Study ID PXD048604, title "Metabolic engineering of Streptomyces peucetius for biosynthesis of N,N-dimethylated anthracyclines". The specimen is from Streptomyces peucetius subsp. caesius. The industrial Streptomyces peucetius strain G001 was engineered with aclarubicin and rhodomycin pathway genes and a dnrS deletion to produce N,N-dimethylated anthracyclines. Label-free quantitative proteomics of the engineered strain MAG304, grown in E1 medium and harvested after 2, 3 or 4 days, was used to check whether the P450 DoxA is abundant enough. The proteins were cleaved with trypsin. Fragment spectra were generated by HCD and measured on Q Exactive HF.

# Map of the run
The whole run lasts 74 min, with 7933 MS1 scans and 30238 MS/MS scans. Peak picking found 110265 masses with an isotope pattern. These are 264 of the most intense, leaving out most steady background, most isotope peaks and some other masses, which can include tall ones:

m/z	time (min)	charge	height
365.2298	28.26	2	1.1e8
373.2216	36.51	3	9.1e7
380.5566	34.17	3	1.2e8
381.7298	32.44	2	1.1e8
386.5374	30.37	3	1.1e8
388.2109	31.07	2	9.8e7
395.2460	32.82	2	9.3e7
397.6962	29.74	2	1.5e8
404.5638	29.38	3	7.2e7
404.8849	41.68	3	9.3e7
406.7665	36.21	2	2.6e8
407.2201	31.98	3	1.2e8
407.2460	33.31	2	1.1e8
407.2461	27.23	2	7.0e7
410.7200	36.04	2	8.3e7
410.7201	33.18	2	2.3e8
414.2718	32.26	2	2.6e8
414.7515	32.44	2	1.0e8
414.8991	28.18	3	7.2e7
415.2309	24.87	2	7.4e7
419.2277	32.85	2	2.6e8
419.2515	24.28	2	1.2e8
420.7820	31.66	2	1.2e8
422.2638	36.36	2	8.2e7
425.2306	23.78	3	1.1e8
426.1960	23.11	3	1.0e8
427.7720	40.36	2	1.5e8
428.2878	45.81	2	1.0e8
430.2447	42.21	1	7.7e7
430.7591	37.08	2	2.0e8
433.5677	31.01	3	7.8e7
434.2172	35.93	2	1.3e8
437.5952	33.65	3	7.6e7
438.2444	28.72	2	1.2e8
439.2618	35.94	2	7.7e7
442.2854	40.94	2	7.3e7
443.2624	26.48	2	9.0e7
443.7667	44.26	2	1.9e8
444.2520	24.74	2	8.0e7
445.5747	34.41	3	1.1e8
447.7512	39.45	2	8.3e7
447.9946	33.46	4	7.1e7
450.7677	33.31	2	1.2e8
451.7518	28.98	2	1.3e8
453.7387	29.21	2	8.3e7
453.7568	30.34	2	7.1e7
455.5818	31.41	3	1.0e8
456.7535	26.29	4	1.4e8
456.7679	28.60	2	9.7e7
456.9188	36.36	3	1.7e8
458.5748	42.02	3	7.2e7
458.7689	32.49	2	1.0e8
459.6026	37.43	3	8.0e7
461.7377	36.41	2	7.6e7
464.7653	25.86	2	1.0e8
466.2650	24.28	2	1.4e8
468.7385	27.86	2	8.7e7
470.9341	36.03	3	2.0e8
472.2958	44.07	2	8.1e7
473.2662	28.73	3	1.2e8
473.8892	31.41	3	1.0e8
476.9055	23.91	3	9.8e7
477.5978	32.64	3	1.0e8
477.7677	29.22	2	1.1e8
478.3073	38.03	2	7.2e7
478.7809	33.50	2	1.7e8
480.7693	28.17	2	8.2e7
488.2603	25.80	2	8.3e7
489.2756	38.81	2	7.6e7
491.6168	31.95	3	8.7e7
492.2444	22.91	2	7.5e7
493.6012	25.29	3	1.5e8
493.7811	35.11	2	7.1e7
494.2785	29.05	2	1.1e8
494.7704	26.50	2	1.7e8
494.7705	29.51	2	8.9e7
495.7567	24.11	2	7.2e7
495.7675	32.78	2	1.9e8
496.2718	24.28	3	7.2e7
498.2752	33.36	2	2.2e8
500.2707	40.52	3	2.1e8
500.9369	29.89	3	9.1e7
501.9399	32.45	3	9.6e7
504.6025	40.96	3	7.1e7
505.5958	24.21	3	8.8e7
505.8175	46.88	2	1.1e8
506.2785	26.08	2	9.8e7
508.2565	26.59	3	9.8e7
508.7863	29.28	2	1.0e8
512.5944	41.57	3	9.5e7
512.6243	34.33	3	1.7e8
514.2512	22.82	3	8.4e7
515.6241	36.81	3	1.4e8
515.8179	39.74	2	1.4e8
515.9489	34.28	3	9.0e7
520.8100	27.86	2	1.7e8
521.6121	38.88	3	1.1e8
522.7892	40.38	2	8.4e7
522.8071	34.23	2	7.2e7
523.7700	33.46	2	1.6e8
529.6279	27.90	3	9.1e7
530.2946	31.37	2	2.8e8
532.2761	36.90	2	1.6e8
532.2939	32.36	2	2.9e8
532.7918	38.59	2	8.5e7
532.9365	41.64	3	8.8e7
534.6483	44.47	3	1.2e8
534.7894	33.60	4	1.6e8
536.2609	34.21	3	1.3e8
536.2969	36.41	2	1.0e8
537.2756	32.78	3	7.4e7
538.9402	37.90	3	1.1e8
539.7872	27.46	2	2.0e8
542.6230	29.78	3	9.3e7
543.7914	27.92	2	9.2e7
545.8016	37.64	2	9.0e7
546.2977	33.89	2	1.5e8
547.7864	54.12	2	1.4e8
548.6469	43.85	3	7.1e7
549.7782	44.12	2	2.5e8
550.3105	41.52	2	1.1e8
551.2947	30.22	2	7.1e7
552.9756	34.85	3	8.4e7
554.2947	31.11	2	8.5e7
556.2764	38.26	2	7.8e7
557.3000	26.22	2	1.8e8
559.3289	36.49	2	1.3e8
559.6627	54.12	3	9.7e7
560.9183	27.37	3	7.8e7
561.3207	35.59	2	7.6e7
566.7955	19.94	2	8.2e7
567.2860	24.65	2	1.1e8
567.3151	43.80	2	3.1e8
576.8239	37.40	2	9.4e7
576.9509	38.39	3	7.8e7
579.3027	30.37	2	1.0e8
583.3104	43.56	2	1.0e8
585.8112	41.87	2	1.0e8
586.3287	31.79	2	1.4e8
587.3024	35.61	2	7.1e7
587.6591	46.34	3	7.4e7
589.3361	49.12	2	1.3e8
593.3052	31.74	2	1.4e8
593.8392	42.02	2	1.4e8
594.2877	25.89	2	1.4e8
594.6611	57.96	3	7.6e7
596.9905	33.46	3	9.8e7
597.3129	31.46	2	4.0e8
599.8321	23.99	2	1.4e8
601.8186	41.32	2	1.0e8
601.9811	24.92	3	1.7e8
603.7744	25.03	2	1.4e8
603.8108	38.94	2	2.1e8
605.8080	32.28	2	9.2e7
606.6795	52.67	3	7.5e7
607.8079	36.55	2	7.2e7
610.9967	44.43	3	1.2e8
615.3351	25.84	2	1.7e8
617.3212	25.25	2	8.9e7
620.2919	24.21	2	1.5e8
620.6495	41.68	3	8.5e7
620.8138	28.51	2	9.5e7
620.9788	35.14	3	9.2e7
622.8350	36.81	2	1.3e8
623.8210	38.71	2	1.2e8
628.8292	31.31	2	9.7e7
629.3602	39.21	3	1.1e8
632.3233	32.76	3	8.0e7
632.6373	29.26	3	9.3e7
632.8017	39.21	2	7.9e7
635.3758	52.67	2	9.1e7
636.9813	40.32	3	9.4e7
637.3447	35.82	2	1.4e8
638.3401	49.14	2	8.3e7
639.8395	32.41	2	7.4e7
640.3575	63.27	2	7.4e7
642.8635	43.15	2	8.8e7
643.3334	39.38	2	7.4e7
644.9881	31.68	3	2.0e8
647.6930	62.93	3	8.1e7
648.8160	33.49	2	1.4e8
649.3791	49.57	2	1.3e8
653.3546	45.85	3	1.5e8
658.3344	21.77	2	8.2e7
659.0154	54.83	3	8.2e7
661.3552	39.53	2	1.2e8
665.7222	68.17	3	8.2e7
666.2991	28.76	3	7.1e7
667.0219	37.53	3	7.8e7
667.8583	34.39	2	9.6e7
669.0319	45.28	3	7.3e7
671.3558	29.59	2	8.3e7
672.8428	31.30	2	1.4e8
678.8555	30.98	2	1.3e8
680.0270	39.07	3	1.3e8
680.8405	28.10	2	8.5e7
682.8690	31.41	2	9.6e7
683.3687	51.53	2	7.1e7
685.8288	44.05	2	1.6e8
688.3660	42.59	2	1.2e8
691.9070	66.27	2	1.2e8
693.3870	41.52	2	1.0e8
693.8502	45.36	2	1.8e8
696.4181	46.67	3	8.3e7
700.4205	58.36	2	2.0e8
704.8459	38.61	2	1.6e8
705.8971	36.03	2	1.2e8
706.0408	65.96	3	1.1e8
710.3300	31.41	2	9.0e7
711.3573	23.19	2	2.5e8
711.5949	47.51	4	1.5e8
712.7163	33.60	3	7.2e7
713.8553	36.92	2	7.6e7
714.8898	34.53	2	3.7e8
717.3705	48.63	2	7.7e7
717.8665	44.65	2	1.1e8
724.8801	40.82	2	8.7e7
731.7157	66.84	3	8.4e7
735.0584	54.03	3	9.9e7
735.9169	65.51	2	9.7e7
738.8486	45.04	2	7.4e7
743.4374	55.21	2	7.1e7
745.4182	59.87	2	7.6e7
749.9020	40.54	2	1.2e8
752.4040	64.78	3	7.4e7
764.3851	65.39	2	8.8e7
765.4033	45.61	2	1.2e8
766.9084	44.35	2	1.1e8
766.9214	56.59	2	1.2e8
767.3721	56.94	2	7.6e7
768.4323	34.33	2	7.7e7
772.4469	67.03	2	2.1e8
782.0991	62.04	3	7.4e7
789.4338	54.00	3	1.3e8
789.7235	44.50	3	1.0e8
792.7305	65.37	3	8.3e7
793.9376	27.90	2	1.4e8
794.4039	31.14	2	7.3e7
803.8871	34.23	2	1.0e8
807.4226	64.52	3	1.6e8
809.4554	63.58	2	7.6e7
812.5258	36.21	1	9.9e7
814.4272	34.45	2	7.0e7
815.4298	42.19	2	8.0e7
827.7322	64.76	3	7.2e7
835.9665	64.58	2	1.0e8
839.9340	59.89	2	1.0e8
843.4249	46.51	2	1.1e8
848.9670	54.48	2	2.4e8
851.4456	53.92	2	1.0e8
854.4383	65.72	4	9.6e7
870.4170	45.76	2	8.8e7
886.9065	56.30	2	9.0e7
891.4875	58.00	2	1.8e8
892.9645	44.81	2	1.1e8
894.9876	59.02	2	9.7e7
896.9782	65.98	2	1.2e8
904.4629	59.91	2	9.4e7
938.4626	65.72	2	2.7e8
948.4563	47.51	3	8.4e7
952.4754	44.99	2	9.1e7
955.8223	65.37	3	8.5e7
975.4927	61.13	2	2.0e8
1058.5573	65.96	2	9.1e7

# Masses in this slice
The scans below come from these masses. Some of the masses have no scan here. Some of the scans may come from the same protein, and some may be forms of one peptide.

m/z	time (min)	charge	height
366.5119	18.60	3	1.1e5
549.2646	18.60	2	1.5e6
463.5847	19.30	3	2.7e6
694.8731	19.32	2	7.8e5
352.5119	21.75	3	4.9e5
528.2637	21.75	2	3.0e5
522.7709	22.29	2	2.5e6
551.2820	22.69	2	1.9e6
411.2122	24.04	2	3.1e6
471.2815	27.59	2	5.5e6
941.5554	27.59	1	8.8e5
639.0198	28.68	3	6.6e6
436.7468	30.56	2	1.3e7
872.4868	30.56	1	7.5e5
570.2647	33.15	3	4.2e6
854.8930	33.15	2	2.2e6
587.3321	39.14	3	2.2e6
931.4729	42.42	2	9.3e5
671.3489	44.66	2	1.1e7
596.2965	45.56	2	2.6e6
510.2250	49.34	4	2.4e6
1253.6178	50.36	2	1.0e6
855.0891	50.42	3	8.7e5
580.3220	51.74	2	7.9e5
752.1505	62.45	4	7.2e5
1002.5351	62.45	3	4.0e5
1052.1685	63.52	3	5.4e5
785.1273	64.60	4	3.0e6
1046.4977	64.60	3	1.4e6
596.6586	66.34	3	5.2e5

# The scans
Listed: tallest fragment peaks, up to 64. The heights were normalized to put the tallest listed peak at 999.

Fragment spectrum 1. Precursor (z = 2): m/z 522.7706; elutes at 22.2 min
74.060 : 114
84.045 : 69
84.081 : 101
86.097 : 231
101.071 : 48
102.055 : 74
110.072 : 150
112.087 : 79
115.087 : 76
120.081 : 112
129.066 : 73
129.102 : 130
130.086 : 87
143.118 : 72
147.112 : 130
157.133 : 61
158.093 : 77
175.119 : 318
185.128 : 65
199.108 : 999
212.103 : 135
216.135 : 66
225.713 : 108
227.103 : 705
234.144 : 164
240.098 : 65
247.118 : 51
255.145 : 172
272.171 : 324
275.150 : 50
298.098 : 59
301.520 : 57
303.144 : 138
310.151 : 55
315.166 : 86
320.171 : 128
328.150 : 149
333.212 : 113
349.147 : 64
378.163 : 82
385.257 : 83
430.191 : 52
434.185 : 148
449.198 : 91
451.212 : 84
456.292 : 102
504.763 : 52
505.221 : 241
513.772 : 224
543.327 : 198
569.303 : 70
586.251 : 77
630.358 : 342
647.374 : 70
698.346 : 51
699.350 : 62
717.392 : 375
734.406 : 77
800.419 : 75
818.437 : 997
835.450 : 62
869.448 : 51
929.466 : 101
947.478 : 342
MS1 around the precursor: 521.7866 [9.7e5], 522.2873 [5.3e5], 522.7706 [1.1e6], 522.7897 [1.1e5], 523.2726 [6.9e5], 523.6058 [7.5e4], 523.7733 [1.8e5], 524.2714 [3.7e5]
Proposed peptide: PETSSSALPR (0.99)
Peaks accounted for:
y1 175.119
y2 272.171
y3 385.257
y4 456.292
y5 543.327
y6 630.358
y7 717.392
y8 818.437
y9 947.478
b2 227.103
b3 328.150
y1-17 158.093
y2-17 255.145
y8-18 800.419
y9-18 929.466
a2 199.108
precursor-18(2+) 513.772
int(AL-28) 157.133
int(AL) 185.128
imm(T) 74.060
imm(E-18) 84.045
imm(L/I) 86.097
imm(E) 102.055
imm(R-17) 112.087

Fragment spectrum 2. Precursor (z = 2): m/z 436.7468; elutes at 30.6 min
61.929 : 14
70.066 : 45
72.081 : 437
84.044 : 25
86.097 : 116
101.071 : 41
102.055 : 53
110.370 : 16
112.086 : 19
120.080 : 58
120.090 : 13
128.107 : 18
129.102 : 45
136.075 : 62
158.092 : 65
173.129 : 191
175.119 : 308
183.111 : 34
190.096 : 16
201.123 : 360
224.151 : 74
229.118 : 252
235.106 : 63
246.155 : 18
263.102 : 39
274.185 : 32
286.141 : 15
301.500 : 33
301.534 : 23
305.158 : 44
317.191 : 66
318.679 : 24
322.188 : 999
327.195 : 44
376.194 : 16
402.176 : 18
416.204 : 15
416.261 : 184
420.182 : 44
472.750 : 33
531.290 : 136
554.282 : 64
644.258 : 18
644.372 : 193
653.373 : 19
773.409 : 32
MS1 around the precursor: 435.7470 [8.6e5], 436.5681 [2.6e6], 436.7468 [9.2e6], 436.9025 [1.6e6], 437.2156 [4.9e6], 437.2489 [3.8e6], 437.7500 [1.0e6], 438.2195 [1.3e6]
Proposed peptide: VELDVAAR (0.99)
Peaks accounted for:
y1 175.119
y2 246.155
y3 317.191
y4 416.261
y5 531.290
y6 644.372
y7 773.409
b2 229.118
y1-17 158.092
a2 201.123
int(DVA) 286.141
imm(V) 72.081
imm(E-18) 84.044
imm(L/I) 86.097
imm(E) 102.055
imm(R-17) 112.086

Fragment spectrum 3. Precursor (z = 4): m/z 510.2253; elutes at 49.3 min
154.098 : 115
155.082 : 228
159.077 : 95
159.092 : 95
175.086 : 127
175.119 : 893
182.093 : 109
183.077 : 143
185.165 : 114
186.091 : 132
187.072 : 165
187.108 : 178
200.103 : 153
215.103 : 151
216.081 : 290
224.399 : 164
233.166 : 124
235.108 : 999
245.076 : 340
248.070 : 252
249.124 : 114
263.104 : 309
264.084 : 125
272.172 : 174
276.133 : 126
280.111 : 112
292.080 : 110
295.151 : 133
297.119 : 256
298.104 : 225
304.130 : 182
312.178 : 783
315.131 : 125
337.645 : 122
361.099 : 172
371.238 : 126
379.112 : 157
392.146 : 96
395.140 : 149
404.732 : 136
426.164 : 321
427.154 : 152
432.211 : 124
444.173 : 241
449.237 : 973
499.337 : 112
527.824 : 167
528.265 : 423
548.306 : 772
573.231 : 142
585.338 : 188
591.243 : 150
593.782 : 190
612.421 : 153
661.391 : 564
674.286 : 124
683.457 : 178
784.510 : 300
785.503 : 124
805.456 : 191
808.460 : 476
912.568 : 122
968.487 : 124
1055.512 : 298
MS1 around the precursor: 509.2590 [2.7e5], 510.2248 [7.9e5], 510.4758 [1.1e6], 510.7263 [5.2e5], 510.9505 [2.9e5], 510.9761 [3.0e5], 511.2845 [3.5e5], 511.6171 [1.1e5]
Proposed peptide: QADEFTC[+57.0215]MSC[+57.0215]FLVHHR (0.99)
Peaks accounted for:
y1 175.119
y2 312.178
y3 449.237
y4 548.306
y5 661.391
y6 808.460
y6(2+) 404.732
y7 968.487
y8 1055.512
y8(2+) 528.265
y9(2+) 593.782
b2 200.103
b3 315.131
b4 444.173
b5 591.243
y2-17 295.151
y3-17 432.211
b2-18 182.093
b2-17 183.077
b3-18 297.119
b3-17 298.104
b4-18 426.164
b5-18 573.231
b6-18 674.286
int(AD-28) 159.077
int(AD) 187.072
int(DE) 245.076
int(SC[+57.0215]) 248.070
int(FT) 249.124
int(C[+57.0215]M-28) 264.084
int(C[+57.0215]M) 292.080
int(C[+57.0215]MS-18) 361.099
int(C[+57.0215]MS) 379.112
int(DEF) 392.146
int(SC[+57.0215]F) 395.140
Another precursor seems to contribute: DFVDAAQTALKVPR, 3+, precursor 510.95. Ions: b2 263.104, y2 272.172, y3 371.238, y4 499.337, y5 612.421, y6 683.457, y7 784.510, y8 912.568

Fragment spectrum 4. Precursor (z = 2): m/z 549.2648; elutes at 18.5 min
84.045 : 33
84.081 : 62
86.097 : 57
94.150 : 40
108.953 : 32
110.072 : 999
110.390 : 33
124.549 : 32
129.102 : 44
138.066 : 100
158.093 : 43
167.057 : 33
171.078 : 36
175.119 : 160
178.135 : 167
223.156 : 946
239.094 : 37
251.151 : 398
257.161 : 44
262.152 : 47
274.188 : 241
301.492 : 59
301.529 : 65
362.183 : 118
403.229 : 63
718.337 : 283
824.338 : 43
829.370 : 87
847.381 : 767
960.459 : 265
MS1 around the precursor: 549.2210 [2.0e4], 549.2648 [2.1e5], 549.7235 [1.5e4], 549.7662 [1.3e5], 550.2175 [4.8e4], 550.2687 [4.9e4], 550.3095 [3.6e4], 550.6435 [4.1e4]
Proposed peptide: HIEGEEEVR (0.99)
Peaks accounted for:
y1 175.119
y2 274.188
y3 403.229
y6 718.337
y7 847.381
y8 960.459
b2 251.151
b7 824.338
y1-17 158.093
y2-17 257.161
y7-18 829.370
b3-18 362.183
a2 223.156
imm(E-18) 84.045
imm(L/I) 86.097
imm(H) 110.072

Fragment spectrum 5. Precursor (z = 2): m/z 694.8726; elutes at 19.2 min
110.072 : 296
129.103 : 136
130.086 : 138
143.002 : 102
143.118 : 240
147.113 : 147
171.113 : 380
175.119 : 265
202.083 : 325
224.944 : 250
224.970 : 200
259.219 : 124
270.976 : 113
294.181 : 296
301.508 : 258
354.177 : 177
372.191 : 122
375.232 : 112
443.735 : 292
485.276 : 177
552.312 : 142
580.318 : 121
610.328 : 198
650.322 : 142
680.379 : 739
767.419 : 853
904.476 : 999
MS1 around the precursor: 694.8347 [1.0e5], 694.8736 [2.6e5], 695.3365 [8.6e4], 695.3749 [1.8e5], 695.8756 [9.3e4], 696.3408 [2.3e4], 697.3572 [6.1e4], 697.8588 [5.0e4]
Proposed peptide: AVSNIHSPAHTVR (0.99)
Peaks accounted for:
y1 175.119
y3 375.232
y6 680.379
y7 767.419
y8 904.476
b2 171.113
b4 372.191
b5 485.276
y8-18(2+) 443.735
b4-18 354.177
a2 143.118
int(SN) 202.083
imm(H) 110.072

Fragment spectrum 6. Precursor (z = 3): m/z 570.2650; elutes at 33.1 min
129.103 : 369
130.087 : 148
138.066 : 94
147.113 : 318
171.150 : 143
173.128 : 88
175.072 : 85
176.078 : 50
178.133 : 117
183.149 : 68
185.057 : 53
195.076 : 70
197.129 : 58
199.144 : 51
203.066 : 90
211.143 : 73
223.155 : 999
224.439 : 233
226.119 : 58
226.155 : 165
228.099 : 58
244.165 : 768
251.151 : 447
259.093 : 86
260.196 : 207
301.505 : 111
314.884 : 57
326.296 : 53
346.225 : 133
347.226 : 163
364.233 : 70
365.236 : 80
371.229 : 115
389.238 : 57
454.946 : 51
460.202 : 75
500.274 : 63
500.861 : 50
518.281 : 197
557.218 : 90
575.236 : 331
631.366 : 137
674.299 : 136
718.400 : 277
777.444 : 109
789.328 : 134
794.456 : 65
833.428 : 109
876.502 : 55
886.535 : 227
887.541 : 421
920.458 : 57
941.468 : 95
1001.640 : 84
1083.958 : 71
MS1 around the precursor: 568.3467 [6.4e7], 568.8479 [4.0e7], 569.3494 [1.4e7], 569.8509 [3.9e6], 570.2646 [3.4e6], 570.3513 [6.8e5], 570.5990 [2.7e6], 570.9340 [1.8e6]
Proposed peptide: KTDDDVDSDSLEELK (0.99)
Peaks accounted for:
y1 147.113
y2 260.196
y3 389.238
y4 518.281
y5 631.366
y6 718.400
y7 833.428
y8 920.458
b4 460.202
b5 575.236
b6 674.299
b7 789.328
y1-18 129.103
y1-17 130.087
y3-18 371.229
y4-18 500.274
b5-18 557.218

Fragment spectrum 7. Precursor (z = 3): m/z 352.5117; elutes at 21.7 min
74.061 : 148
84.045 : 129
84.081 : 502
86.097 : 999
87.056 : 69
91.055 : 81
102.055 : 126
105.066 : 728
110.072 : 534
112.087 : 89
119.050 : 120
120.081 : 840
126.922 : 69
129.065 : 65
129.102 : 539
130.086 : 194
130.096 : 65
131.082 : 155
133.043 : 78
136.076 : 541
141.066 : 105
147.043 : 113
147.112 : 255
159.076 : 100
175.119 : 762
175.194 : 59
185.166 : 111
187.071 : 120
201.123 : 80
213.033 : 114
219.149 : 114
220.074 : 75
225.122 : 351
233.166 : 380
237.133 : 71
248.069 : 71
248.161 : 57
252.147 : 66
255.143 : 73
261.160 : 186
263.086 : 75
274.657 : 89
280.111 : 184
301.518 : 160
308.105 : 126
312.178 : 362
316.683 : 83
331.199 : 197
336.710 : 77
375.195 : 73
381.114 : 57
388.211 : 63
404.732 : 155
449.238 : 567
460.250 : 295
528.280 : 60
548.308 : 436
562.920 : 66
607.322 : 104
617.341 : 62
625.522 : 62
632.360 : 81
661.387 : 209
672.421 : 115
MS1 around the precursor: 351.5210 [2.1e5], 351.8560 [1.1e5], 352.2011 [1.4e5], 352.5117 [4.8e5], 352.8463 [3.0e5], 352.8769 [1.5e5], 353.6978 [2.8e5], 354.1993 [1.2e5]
Relative to scan 3, this peptide measures about 982.36 Da lighter. Recurring here: that scan's y1, y2, y3, y4, y5 and y6(2+).
Proposed peptide: SC[+57.0215]FLVHHR (0.99)
Peaks accounted for:
y1 175.119
y2 312.178
y3 449.238
y3(2+) 225.122
y4 548.308
y4(2+) 274.657
y5 661.387
y5(2+) 331.199
y6(2+) 404.732
b2 248.069
a2 220.074
int(FL-28) 233.166
int(VH) 237.133
int(FL) 261.160
int(C[+57.0215]F-28) 280.111
int(C[+57.0215]F) 308.105
imm(L/I) 86.097
imm(H) 110.072
imm(R-17) 112.087
imm(F) 120.081
imm(C(cam)) 133.043

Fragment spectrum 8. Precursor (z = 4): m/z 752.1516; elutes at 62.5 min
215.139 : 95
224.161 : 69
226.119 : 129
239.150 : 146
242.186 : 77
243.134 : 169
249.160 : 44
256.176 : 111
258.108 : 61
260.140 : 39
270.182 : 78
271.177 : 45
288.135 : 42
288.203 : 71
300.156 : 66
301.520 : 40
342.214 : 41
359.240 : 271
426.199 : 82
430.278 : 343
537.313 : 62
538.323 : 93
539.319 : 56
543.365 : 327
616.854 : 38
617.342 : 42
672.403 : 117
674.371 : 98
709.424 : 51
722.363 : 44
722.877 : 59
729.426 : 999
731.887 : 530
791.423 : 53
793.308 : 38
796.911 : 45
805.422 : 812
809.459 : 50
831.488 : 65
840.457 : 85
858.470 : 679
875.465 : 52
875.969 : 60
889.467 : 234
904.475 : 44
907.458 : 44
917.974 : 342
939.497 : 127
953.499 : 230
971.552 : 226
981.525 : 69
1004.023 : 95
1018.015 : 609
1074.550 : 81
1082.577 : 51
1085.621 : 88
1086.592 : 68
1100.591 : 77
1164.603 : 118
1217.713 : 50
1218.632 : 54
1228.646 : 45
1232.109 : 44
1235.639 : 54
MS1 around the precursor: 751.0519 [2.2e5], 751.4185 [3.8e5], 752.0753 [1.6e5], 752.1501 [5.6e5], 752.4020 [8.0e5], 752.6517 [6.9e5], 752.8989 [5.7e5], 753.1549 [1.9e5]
Proposed peptide: VRPPGVLLERDDDFPAGAELEGELAAIR (0.99)
Peaks accounted for:
y2 288.203
y3 359.240
y4 430.278
y5 543.365
y6 672.403
y7 729.426
y8 858.470
y9 971.552
y10 1100.591
y12 1228.646
b2 256.176
b11(2+) 616.854
b12(2+) 674.371
b13(2+) 731.887
b14(2+) 805.422
b16(2+) 889.467
b17(2+) 917.974
b18(2+) 953.499
b19(2+) 1018.015
b20(2+) 1074.550
b23(2+) 1232.109
y2-17 271.177
y3-17 342.214
y8-18 840.457
y10-18 1082.577
b2-17 239.150
b13-18(2+) 722.877
b14-17(2+) 796.911
int(LE-28) 215.139
int(PAG) 226.119
int(LE) 243.134
int(GAE) 258.108
int(GVL) 270.182
int(LEG) 300.156
int(PAGAE) 426.199

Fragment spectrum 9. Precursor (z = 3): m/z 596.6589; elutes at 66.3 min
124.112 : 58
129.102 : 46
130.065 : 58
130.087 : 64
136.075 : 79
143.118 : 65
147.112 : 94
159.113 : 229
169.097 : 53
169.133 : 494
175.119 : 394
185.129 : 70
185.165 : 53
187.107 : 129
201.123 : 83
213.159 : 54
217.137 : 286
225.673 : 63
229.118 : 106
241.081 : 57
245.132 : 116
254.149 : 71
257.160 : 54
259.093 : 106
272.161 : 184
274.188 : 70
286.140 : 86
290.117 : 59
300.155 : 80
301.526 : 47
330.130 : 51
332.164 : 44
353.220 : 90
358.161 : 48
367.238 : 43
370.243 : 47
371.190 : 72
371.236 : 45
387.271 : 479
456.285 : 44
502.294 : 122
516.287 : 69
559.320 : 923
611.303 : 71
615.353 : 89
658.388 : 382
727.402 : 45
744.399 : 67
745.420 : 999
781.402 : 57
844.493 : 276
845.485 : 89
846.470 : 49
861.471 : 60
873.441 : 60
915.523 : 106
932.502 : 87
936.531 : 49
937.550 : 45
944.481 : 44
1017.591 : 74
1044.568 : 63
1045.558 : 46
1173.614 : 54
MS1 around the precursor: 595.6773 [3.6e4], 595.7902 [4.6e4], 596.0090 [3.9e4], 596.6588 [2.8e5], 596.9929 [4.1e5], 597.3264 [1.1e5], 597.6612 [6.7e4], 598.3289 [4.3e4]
Proposed peptide: LMSALVEEAVSVGDLVR (0.99)
Peaks accounted for:
y1 175.119
y2 274.188
y3 387.271
y4 502.294
y5 559.320
y6 658.388
y7 745.420
y8 844.493
y9 915.523
y10 1044.568
y11 1173.614
b2 245.132
b3 332.164
b5 516.287
b6 615.353
b7 744.399
b8 873.441
b9 944.481
y2-17 257.160
y3-17 370.243
y7-18 727.402
a2 217.137
int(VS-28) 159.113
int(VS-18) 169.097
int(AL) 185.129
int(LV-28) 185.165
int(VS) 187.107
int(VE-28) 201.123
int(LV) 213.159
int(VE) 229.118
int(EE-18) 241.081
int(SAL-18) 254.149
int(EE) 259.093
int(SAL) 272.161
int(GDL) 286.140
int(MSA) 290.117
int(EAV) 300.155
int(EEA) 330.130
int(VEE) 358.161

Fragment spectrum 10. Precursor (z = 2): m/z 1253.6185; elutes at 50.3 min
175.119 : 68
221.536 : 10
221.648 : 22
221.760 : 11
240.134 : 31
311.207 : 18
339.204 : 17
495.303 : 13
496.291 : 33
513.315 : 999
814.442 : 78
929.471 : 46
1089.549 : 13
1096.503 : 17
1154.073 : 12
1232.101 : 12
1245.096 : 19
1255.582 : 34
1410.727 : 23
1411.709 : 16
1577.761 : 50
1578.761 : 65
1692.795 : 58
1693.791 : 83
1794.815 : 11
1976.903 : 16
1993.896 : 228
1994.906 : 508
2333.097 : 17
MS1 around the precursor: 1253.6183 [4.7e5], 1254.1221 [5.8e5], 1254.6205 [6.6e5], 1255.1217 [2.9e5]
Proposed peptide: AEEFTTGGFRPVIGDDSVDPAAVR (0.60)
Peaks accounted for:
y1 175.119
y5 513.315
y8 814.442
y9 929.471
y14 1410.727
b10 1096.503
b15 1577.761
b16 1692.795
b19 1993.896
y5-17 496.291
b19-17 1976.903
precursor-17(2+) 1245.096
int(PAA) 240.134
int(PAAV) 339.204
b15 13C 1578.761
b16 13C 1693.791
b19 13C 1994.906

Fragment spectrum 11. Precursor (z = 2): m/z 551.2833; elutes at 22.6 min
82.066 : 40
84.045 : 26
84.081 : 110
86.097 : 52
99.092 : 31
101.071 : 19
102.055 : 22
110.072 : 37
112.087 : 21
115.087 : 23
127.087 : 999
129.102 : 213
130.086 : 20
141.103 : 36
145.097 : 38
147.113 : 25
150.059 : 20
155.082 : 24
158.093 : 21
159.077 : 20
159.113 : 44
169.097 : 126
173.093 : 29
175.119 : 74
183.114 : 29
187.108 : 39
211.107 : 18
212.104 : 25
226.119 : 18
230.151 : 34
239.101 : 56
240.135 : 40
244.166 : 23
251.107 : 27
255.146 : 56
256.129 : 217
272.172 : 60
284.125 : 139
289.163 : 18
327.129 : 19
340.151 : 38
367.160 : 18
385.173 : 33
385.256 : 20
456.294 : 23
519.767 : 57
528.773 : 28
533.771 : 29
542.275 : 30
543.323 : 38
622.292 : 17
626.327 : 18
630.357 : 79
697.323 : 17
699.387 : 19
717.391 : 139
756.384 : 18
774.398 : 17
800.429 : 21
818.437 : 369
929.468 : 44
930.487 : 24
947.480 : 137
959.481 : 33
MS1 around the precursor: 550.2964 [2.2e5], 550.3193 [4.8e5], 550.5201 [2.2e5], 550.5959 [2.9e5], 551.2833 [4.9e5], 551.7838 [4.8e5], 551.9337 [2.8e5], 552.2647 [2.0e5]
Relative to scan 1, the neutral mass is about 57.03 Da heavier. Recurring here: that scan's y2, y3, y4, y5, y6, y7, y8 and y9. Moved by the same mass: scan 1's b2 to 284.125, b3 to 385.173.
Proposed peptide: [+57.0215]-PETSSSALPR (0.80)
Peaks accounted for:
y1 175.119
y2 272.172
y3 385.256
y4 456.294
y5 543.323
y6 630.357
y7 717.391
y8 818.437
y9 947.480
b1 155.082
b2 284.125
b3 385.173
y1-17 158.093
y2-17 255.146
y8-18 800.429
y9-18 929.468
b3-18 367.160
a1 127.087
a2 256.129
precursor-18(2+) 542.275
int(SA) 159.077
imm(E-18) 84.045
imm(L/I) 86.097
imm(E) 102.055
imm(R-17) 112.087

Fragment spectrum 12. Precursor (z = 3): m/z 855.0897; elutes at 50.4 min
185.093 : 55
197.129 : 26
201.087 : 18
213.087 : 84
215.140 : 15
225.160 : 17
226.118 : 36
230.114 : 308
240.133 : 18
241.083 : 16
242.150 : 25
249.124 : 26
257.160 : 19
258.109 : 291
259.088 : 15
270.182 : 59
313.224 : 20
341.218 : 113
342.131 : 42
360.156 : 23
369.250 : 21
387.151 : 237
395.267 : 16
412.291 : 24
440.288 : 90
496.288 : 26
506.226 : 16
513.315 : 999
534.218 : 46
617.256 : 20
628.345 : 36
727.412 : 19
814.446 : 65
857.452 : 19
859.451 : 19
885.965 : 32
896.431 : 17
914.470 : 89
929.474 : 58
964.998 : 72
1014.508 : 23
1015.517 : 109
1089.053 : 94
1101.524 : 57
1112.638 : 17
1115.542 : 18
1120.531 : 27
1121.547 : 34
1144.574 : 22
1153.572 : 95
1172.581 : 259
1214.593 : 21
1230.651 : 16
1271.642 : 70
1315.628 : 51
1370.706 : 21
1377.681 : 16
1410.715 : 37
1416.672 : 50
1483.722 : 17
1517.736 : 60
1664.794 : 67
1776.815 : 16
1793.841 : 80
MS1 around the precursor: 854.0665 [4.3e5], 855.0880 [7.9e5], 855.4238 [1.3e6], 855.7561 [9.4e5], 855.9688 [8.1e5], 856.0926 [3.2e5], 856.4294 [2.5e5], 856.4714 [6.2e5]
Proposed peptide: [+57.0215]-AEEFTTGGFRPVIGDDSVDPAAVR (0.70)
Peaks accounted for:
y5 513.315
y5(2+) 257.160
y6 628.345
y7 727.412
y8 814.446
y9 929.474
y11 1101.524
y12 1214.593
y14 1410.715
y16(2+) 857.452
y17(2+) 885.965
y18(2+) 914.470
y19(2+) 964.998
y20(2+) 1015.517
y21(2+) 1089.053
y22(2+) 1153.572
b2 258.109
b3 387.151
b4 534.218
y5-17 496.288
y22-18(2+) 1144.574
b5-18 617.256
a2 230.114
a4 506.226
int(DP-28) 185.093
int(PV) 197.129
int(DP) 213.087
int(PAA) 240.133
int(AAV) 242.150
int(FT) 249.124
int(VIG) 270.182

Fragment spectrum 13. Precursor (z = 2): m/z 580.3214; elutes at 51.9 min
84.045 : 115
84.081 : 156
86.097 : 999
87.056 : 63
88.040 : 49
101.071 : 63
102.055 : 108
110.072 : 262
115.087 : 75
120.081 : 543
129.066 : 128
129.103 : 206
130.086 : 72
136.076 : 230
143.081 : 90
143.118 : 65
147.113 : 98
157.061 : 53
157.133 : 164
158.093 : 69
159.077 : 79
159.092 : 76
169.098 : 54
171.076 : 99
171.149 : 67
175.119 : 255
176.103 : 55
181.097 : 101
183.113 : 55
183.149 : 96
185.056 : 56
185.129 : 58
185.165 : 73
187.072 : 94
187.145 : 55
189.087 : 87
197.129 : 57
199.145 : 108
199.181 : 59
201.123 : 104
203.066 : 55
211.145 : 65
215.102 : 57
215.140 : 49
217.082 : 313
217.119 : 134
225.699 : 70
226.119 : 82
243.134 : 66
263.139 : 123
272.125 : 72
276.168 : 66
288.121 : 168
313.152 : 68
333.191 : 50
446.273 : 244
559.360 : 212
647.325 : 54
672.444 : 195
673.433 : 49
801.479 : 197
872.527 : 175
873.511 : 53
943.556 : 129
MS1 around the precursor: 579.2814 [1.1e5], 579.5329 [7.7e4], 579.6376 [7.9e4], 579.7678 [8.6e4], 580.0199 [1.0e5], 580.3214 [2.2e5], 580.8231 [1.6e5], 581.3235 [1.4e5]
Proposed peptide: TDAAELLGLTR (0.99)
Peaks accounted for:
y1 175.119
y2 276.168
y4 446.273
y5 559.360
y6 672.444
y7 801.479
y8 872.527
y9 943.556
b2 217.082
b3 288.121
y1-17 158.093
a2 189.087
int(AAE) 272.125
imm(E-18) 84.045
imm(L/I) 86.097
imm(D) 88.040
imm(E) 102.055

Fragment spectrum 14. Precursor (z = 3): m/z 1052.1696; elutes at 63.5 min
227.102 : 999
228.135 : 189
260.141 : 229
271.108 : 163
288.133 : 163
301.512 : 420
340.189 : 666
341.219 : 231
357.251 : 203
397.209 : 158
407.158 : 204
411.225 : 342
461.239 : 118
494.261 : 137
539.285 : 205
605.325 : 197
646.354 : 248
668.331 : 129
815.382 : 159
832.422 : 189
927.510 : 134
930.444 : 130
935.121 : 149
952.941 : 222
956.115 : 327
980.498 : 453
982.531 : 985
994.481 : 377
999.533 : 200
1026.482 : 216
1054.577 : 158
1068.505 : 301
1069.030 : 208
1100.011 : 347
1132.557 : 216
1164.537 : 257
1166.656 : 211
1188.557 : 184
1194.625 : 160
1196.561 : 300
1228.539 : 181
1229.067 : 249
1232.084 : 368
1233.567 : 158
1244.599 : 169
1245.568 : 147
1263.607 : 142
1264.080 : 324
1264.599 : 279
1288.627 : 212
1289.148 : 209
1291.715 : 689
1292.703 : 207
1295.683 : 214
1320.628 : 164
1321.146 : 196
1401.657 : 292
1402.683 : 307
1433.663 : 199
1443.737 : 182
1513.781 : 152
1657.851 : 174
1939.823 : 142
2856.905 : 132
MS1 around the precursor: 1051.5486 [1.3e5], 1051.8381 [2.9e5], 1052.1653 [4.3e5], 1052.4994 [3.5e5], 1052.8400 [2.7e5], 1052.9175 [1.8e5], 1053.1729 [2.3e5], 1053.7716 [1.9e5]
Proposed peptide: WTPELAQEFFGM[+15.9949]HSGRPADFVESELTR via the M+1 peak (0.90)
Peaks accounted for:
y5 605.325
y8 980.498
y11 1263.607
y17(2+) 952.941
y18(2+) 1026.482
y19(2+) 1100.011
y20(2+) 1164.537
y21(2+) 1228.539
y22(2+) 1264.080
y23(2+) 1320.628
y25(2+) 1433.663
y25(3+) 956.115
b2 288.133
y12-17 1402.683
y18-64(2+) 994.481
y21-64(2+) 1196.561
y22-64(2+) 1232.084
y23-64(2+) 1288.627
a2 260.141
y11 13C 1264.599

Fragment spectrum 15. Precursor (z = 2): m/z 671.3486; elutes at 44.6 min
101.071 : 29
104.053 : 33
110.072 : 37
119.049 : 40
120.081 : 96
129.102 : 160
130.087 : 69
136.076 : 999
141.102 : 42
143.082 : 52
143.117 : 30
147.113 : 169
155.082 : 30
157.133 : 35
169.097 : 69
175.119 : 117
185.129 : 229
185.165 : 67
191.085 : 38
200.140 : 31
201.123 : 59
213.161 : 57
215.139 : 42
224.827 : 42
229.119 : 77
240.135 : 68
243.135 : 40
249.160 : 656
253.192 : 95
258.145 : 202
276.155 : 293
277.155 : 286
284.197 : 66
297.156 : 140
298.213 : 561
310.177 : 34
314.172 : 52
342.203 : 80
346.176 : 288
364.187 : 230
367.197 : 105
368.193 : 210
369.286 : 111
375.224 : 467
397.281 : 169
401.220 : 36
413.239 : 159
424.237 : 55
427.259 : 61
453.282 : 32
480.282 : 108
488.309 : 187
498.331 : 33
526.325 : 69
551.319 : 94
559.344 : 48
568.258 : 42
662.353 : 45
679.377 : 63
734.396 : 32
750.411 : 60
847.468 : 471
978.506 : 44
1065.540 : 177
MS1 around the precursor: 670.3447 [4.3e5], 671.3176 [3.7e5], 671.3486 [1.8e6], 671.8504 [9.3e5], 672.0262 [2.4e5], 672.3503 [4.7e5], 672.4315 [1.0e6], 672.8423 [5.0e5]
Proposed peptide: YLSMPAQAIGYK (0.99)
Peaks accounted for:
y1 147.113
y2 310.177
y3 367.197
y4 480.282
y5 551.319
y6 679.377
y7 750.411
y8 847.468
y8(2+) 424.237
y9 978.506
y10 1065.540
b2 277.155
b3 364.187
y1-18 129.102
y1-17 130.087
b3-18 346.176
a2 249.160
int(PA-28) 141.102
int(AI-28) 157.133
int(PA) 169.097
int(AI) 185.129
int(LS) 201.123
int(PAQ) 297.156
int(PAQA) 368.193
imm(Q) 101.071
imm(M) 104.053
imm(Y) 136.076

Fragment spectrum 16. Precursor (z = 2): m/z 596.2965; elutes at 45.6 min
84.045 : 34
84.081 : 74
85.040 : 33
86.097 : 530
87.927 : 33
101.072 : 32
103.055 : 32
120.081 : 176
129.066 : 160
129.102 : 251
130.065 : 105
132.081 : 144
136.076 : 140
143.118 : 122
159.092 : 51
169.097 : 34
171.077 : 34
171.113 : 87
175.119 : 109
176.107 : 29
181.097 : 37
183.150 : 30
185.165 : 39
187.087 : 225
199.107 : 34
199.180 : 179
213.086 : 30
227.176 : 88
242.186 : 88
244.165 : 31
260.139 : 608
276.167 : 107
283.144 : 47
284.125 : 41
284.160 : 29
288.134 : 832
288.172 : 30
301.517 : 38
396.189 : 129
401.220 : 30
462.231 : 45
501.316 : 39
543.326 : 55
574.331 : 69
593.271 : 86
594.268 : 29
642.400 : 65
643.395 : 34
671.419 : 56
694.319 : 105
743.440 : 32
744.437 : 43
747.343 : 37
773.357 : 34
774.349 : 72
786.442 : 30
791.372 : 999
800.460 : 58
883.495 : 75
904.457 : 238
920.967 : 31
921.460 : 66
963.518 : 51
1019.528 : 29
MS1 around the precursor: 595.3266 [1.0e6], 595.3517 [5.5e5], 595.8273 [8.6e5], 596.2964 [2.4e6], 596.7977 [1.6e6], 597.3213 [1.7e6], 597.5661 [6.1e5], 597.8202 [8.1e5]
Proposed peptide: TWLPTMGETR (0.99)
Peaks accounted for:
y1 175.119
y2 276.167
y4 462.231
y5 593.271
y6 694.319
y7 791.372
y7(2+) 396.189
y8 904.457
b2 288.134
b3 401.220
y7-18 773.357
y7-17 774.349
a2 260.139
int(PT-28) 171.113
int(PT-18) 181.097
int(PT) 199.107
imm(E-18) 84.045
imm(L/I) 86.097
imm(W) 159.092

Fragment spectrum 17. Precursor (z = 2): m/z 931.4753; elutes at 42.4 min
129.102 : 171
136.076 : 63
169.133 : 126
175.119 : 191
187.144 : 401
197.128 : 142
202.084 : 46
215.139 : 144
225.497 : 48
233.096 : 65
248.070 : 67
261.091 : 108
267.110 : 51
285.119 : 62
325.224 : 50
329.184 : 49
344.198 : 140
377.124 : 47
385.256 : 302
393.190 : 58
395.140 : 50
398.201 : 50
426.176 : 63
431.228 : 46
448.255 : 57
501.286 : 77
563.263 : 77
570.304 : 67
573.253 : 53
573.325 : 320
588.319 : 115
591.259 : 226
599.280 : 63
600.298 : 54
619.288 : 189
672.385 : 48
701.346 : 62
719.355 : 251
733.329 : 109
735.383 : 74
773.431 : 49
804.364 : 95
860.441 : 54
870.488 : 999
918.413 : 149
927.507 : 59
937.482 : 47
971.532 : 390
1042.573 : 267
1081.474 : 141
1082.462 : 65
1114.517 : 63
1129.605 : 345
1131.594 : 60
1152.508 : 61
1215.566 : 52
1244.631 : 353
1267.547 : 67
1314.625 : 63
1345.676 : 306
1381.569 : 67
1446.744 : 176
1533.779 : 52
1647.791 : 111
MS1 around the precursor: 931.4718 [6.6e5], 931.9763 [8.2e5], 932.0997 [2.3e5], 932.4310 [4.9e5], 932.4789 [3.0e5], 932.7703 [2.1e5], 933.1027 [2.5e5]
Proposed peptide: TLGGSTTDSATPTVGMPIR (0.99)
Peaks accounted for:
y1 175.119
y3 385.256
y5 573.325
y6 672.385
y7 773.431
y8 870.488
y9 971.532
y10 1042.573
y11 1129.605
y12 1244.631
y13 1345.676
y14 1446.744
y15 1533.779
y17 1647.791
b2 215.139
b4 329.184
b8 733.329
b2-18 197.128
b5-18 398.201
b7-18 600.298
a2 187.144
int(GGS) 202.084

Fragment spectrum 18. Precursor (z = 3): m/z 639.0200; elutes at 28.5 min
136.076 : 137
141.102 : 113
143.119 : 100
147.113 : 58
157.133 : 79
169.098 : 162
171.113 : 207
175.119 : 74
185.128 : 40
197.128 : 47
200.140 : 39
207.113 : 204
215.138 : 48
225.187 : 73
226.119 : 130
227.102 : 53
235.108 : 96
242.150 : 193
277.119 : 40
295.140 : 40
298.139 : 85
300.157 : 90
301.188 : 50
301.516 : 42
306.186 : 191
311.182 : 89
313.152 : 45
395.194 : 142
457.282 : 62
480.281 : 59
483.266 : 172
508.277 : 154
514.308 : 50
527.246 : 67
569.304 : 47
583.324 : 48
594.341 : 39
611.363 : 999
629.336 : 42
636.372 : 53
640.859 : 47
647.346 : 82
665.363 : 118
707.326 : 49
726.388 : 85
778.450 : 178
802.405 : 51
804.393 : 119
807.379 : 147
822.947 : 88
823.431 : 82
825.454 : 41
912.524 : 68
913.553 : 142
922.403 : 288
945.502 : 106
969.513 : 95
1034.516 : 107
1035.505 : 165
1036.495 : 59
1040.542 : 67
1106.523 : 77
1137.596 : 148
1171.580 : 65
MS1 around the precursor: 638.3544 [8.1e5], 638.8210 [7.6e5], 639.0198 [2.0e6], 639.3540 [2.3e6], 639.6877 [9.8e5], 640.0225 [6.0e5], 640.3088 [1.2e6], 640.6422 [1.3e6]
Proposed peptide: no peptide assigned
A peptide near this m/z would explain some peaks: VAAIDC[+57.0215]GTNSIR, 2+, precursor 638.82. Ions: b2 171.113, y1 175.119, b3 242.150, y6 647.346, y7 807.379, y8 922.403, y10 1106.523

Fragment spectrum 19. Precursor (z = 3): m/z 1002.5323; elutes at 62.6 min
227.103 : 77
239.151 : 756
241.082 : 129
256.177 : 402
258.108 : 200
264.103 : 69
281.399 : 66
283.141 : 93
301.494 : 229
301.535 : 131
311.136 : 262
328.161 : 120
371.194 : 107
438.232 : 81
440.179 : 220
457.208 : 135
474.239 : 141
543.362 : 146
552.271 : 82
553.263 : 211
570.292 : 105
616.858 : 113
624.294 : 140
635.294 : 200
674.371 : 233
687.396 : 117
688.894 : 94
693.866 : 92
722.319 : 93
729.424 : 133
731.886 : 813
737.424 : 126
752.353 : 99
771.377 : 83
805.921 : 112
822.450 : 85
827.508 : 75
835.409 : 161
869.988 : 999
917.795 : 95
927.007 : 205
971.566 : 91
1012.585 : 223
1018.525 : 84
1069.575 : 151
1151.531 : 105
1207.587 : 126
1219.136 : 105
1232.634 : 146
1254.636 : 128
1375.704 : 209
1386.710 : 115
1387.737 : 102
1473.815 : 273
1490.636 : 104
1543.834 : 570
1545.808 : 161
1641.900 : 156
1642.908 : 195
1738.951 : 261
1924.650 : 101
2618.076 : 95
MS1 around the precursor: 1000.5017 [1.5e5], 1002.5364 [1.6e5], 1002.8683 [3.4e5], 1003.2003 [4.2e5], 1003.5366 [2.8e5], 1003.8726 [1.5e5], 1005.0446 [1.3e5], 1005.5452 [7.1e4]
The same neutral mass as scan 8, at another charge and at about the same time. The peaks in common include that scan's b2, b11(2+), b12(2+), b13(2+), y5 and y7.
Proposed peptide: VRPPGVLLERDDDFPAGAELEGELAAIR (0.90)
Peaks accounted for:
y5 543.362
y7 729.424
y26(2+) 1375.704
b2 256.177
b11(2+) 616.858
b12(2+) 674.371
b13(2+) 731.886
b2-17 239.151
int(GAE) 258.108
int(GAEL) 371.194

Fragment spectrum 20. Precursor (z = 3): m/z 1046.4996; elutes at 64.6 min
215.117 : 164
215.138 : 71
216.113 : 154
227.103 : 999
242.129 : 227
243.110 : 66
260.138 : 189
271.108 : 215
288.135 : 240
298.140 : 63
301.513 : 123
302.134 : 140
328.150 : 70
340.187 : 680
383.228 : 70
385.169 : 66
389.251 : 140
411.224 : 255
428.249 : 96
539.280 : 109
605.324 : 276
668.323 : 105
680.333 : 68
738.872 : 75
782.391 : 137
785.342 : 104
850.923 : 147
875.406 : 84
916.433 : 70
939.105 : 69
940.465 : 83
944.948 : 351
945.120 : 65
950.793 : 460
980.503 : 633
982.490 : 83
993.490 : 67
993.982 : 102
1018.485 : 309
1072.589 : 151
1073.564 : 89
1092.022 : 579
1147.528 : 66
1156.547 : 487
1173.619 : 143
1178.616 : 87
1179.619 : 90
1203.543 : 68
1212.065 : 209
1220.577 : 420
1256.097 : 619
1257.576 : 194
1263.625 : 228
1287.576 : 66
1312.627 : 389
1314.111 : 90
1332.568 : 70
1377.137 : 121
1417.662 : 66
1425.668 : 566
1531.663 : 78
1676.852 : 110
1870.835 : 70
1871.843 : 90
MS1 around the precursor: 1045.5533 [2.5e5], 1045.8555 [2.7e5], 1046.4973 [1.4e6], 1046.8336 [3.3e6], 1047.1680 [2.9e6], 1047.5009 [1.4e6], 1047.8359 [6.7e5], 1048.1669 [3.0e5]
Proposed peptide: WTPELAQEFFGMHSGRPADFVESELTR (0.99)
Peaks accounted for:
y3 389.251
y5 605.324
y8 980.503
y11 1263.625
y13(2+) 738.872
y14(2+) 782.391
y15(2+) 850.923
y16(2+) 916.433
y17(2+) 944.948
y18(2+) 1018.485
y19(2+) 1092.022
y20(2+) 1156.547
y21(2+) 1220.577
y22(2+) 1256.097
y23(2+) 1312.627
y24(2+) 1377.137
y25(2+) 1425.668
y25(3+) 950.793
b2 288.135
y17-17 1871.843
y20-18(2+) 1147.528
y21-17(2+) 1212.065
b6-18 680.333
a2 260.138
int(LT) 215.138
int(PE) 227.103
int(TPE) 328.150
int(PEL) 340.187
int(PELA) 411.224
int(PELAQ) 539.280
int(PELAQE) 668.323

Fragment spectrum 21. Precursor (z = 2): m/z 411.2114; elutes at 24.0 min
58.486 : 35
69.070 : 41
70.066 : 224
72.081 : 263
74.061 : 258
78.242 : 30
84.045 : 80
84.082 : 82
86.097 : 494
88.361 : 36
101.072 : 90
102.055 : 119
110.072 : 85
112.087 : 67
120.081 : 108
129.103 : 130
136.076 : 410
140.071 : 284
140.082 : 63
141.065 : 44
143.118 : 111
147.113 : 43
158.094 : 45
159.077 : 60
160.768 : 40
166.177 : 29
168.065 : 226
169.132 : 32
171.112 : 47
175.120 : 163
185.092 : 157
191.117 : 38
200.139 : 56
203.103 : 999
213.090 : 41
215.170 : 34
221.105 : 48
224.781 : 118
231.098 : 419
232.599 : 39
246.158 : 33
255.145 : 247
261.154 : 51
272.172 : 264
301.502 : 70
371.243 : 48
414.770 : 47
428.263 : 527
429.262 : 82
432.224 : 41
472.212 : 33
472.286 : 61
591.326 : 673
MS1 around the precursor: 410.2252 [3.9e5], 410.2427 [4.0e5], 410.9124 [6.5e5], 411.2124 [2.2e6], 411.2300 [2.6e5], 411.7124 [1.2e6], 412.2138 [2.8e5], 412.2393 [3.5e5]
Proposed peptide: TEYGVPR (0.99)
Peaks accounted for:
y1 175.120
y2 272.172
y3 371.243
y4 428.263
y5 591.326
b2 231.098
y1-17 158.094
y2-17 255.145
b2-18 213.090
a1 74.061
a2 203.103
imm(P) 70.066
imm(V) 72.081
imm(E-18) 84.045
imm(E) 102.055
imm(R-17) 112.087
imm(Y) 136.076

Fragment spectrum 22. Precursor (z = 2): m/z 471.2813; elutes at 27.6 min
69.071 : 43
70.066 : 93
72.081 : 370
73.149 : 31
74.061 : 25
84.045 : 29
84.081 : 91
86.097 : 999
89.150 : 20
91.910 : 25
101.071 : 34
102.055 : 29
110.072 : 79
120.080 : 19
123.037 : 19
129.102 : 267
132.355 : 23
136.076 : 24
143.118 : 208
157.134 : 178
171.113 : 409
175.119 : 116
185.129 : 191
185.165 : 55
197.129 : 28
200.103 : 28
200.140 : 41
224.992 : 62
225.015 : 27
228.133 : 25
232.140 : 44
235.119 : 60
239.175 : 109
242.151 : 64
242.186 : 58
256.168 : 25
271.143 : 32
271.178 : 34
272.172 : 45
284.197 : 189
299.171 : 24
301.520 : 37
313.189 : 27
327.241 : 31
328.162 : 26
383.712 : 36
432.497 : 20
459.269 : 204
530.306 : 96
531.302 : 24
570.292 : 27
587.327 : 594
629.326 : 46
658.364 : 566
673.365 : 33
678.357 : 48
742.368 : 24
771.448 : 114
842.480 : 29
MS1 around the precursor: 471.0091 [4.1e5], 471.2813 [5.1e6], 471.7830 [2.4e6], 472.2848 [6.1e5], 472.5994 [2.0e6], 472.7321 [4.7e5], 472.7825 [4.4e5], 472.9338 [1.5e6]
Proposed peptide: VAIAGAGAVGR (0.99)
Peaks accounted for:
y1 175.119
y2 232.140
y5 459.269
y6 530.306
y7 587.327
y8 658.364
y9 771.448
y10 842.480
b2 171.113
b3 284.197
a2 143.118
int(AI-28) 157.134
int(AI) 185.129
int(AGA) 200.103
int(GAV) 228.133
int(IAG) 242.151
int(AIA) 256.168
int(AGAV) 299.171
int(AIAG) 313.189
imm(V) 72.081
imm(L/I) 86.097

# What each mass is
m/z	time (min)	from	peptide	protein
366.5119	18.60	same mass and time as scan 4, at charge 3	HIEGEEEVR	DUF885 domain-containing protein (A0ABY6I1W2)
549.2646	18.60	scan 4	HIEGEEEVR	DUF885 domain-containing protein (A0ABY6I1W2)
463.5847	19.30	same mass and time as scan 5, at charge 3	AVSNIHSPAHTVR	DUF885 domain-containing protein (A0ABY6I1W2)
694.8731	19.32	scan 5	AVSNIHSPAHTVR	DUF885 domain-containing protein (A0ABY6I1W2)
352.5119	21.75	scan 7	SC[+57.0215]FLVHHR	DUF4193 domain-containing protein (A0ABY6IGF3)
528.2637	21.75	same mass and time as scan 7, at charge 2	SC[+57.0215]FLVHHR	DUF4193 domain-containing protein (A0ABY6IGF3)
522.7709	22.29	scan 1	PETSSSALPR	DUF885 domain-containing protein (A0ABY6I1W2)
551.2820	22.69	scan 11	[+57.0215]-PETSSSALPR (uncertain)	DUF885 domain-containing protein (A0ABY6I1W2), if the peptide is right
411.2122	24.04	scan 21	TEYGVPR	TrkA family potassium uptake protein (A0ABY6ID56)
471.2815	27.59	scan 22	VAIAGAGAVGR	TrkA family potassium uptake protein (A0ABY6ID56)
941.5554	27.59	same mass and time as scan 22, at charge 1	VAIAGAGAVGR	TrkA family potassium uptake protein (A0ABY6ID56)
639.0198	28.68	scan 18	not assigned	-
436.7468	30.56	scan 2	VELDVAAR	DUF885 domain-containing protein (A0ABY6I1W2)
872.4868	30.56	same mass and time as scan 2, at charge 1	VELDVAAR	DUF885 domain-containing protein (A0ABY6I1W2)
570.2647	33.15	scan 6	KTDDDVDSDSLEELK	DUF4193 domain-containing protein (A0ABY6IGF3)
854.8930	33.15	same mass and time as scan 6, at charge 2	KTDDDVDSDSLEELK	DUF4193 domain-containing protein (A0ABY6IGF3)
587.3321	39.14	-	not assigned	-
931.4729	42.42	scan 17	TLGGSTTDSATPTVGMPIR	-
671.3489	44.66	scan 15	YLSMPAQAIGYK	DUF885 domain-containing protein (A0ABY6I1W2)
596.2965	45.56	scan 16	TWLPTMGETR	DUF885 domain-containing protein (A0ABY6I1W2)
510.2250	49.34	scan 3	QADEFTC[+57.0215]MSC[+57.0215]FLVHHR	DUF4193 domain-containing protein (A0ABY6IGF3)
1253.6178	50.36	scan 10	AEEFTTGGFRPVIGDDSVDPAAVR (uncertain)	-
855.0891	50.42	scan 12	[+57.0215]-AEEFTTGGFRPVIGDDSVDPAAVR (uncertain)	-
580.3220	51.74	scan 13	TDAAELLGLTR	-
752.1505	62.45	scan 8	VRPPGVLLERDDDFPAGAELEGELAAIR	-
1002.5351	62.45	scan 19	VRPPGVLLERDDDFPAGAELEGELAAIR	-
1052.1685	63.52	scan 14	WTPELAQEFFGM[+15.9949]HSGRPADFVESELTR via the M+1 peak	DUF885 domain-containing protein (A0ABY6I1W2)
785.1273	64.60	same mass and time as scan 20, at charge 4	WTPELAQEFFGMHSGRPADFVESELTR	DUF885 domain-containing protein (A0ABY6I1W2)
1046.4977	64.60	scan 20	WTPELAQEFFGMHSGRPADFVESELTR	DUF885 domain-containing protein (A0ABY6I1W2)
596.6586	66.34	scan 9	LMSALVEEAVSVGDLVR	TrkA family potassium uptake protein (A0ABY6ID56)

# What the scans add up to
- Scans 1, 2, 4, 5, 14, 15, 16 and 20: 7 peptides of DUF885 domain-containing protein (OGH68_04940, A0ABY6I1W2). These scans cover residues 2-11, 103-115, 198-205, 296-304, 360-369 and 476-514 of its 562 residues. Scan 11 may belong here too.
- Scans 3, 6 and 7: 3 peptides of DUF4193 domain-containing protein (OGH68_27990, A0ABY6IGF3). These scans cover residues 10-24 and 66-81 of its 98 residues.
- Scans 9, 21 and 22: 3 peptides of TrkA family potassium uptake protein (OGH68_28045, A0ABY6ID56). These scans cover residues 3-13, 87-93 and 122-138 of its 227 residues.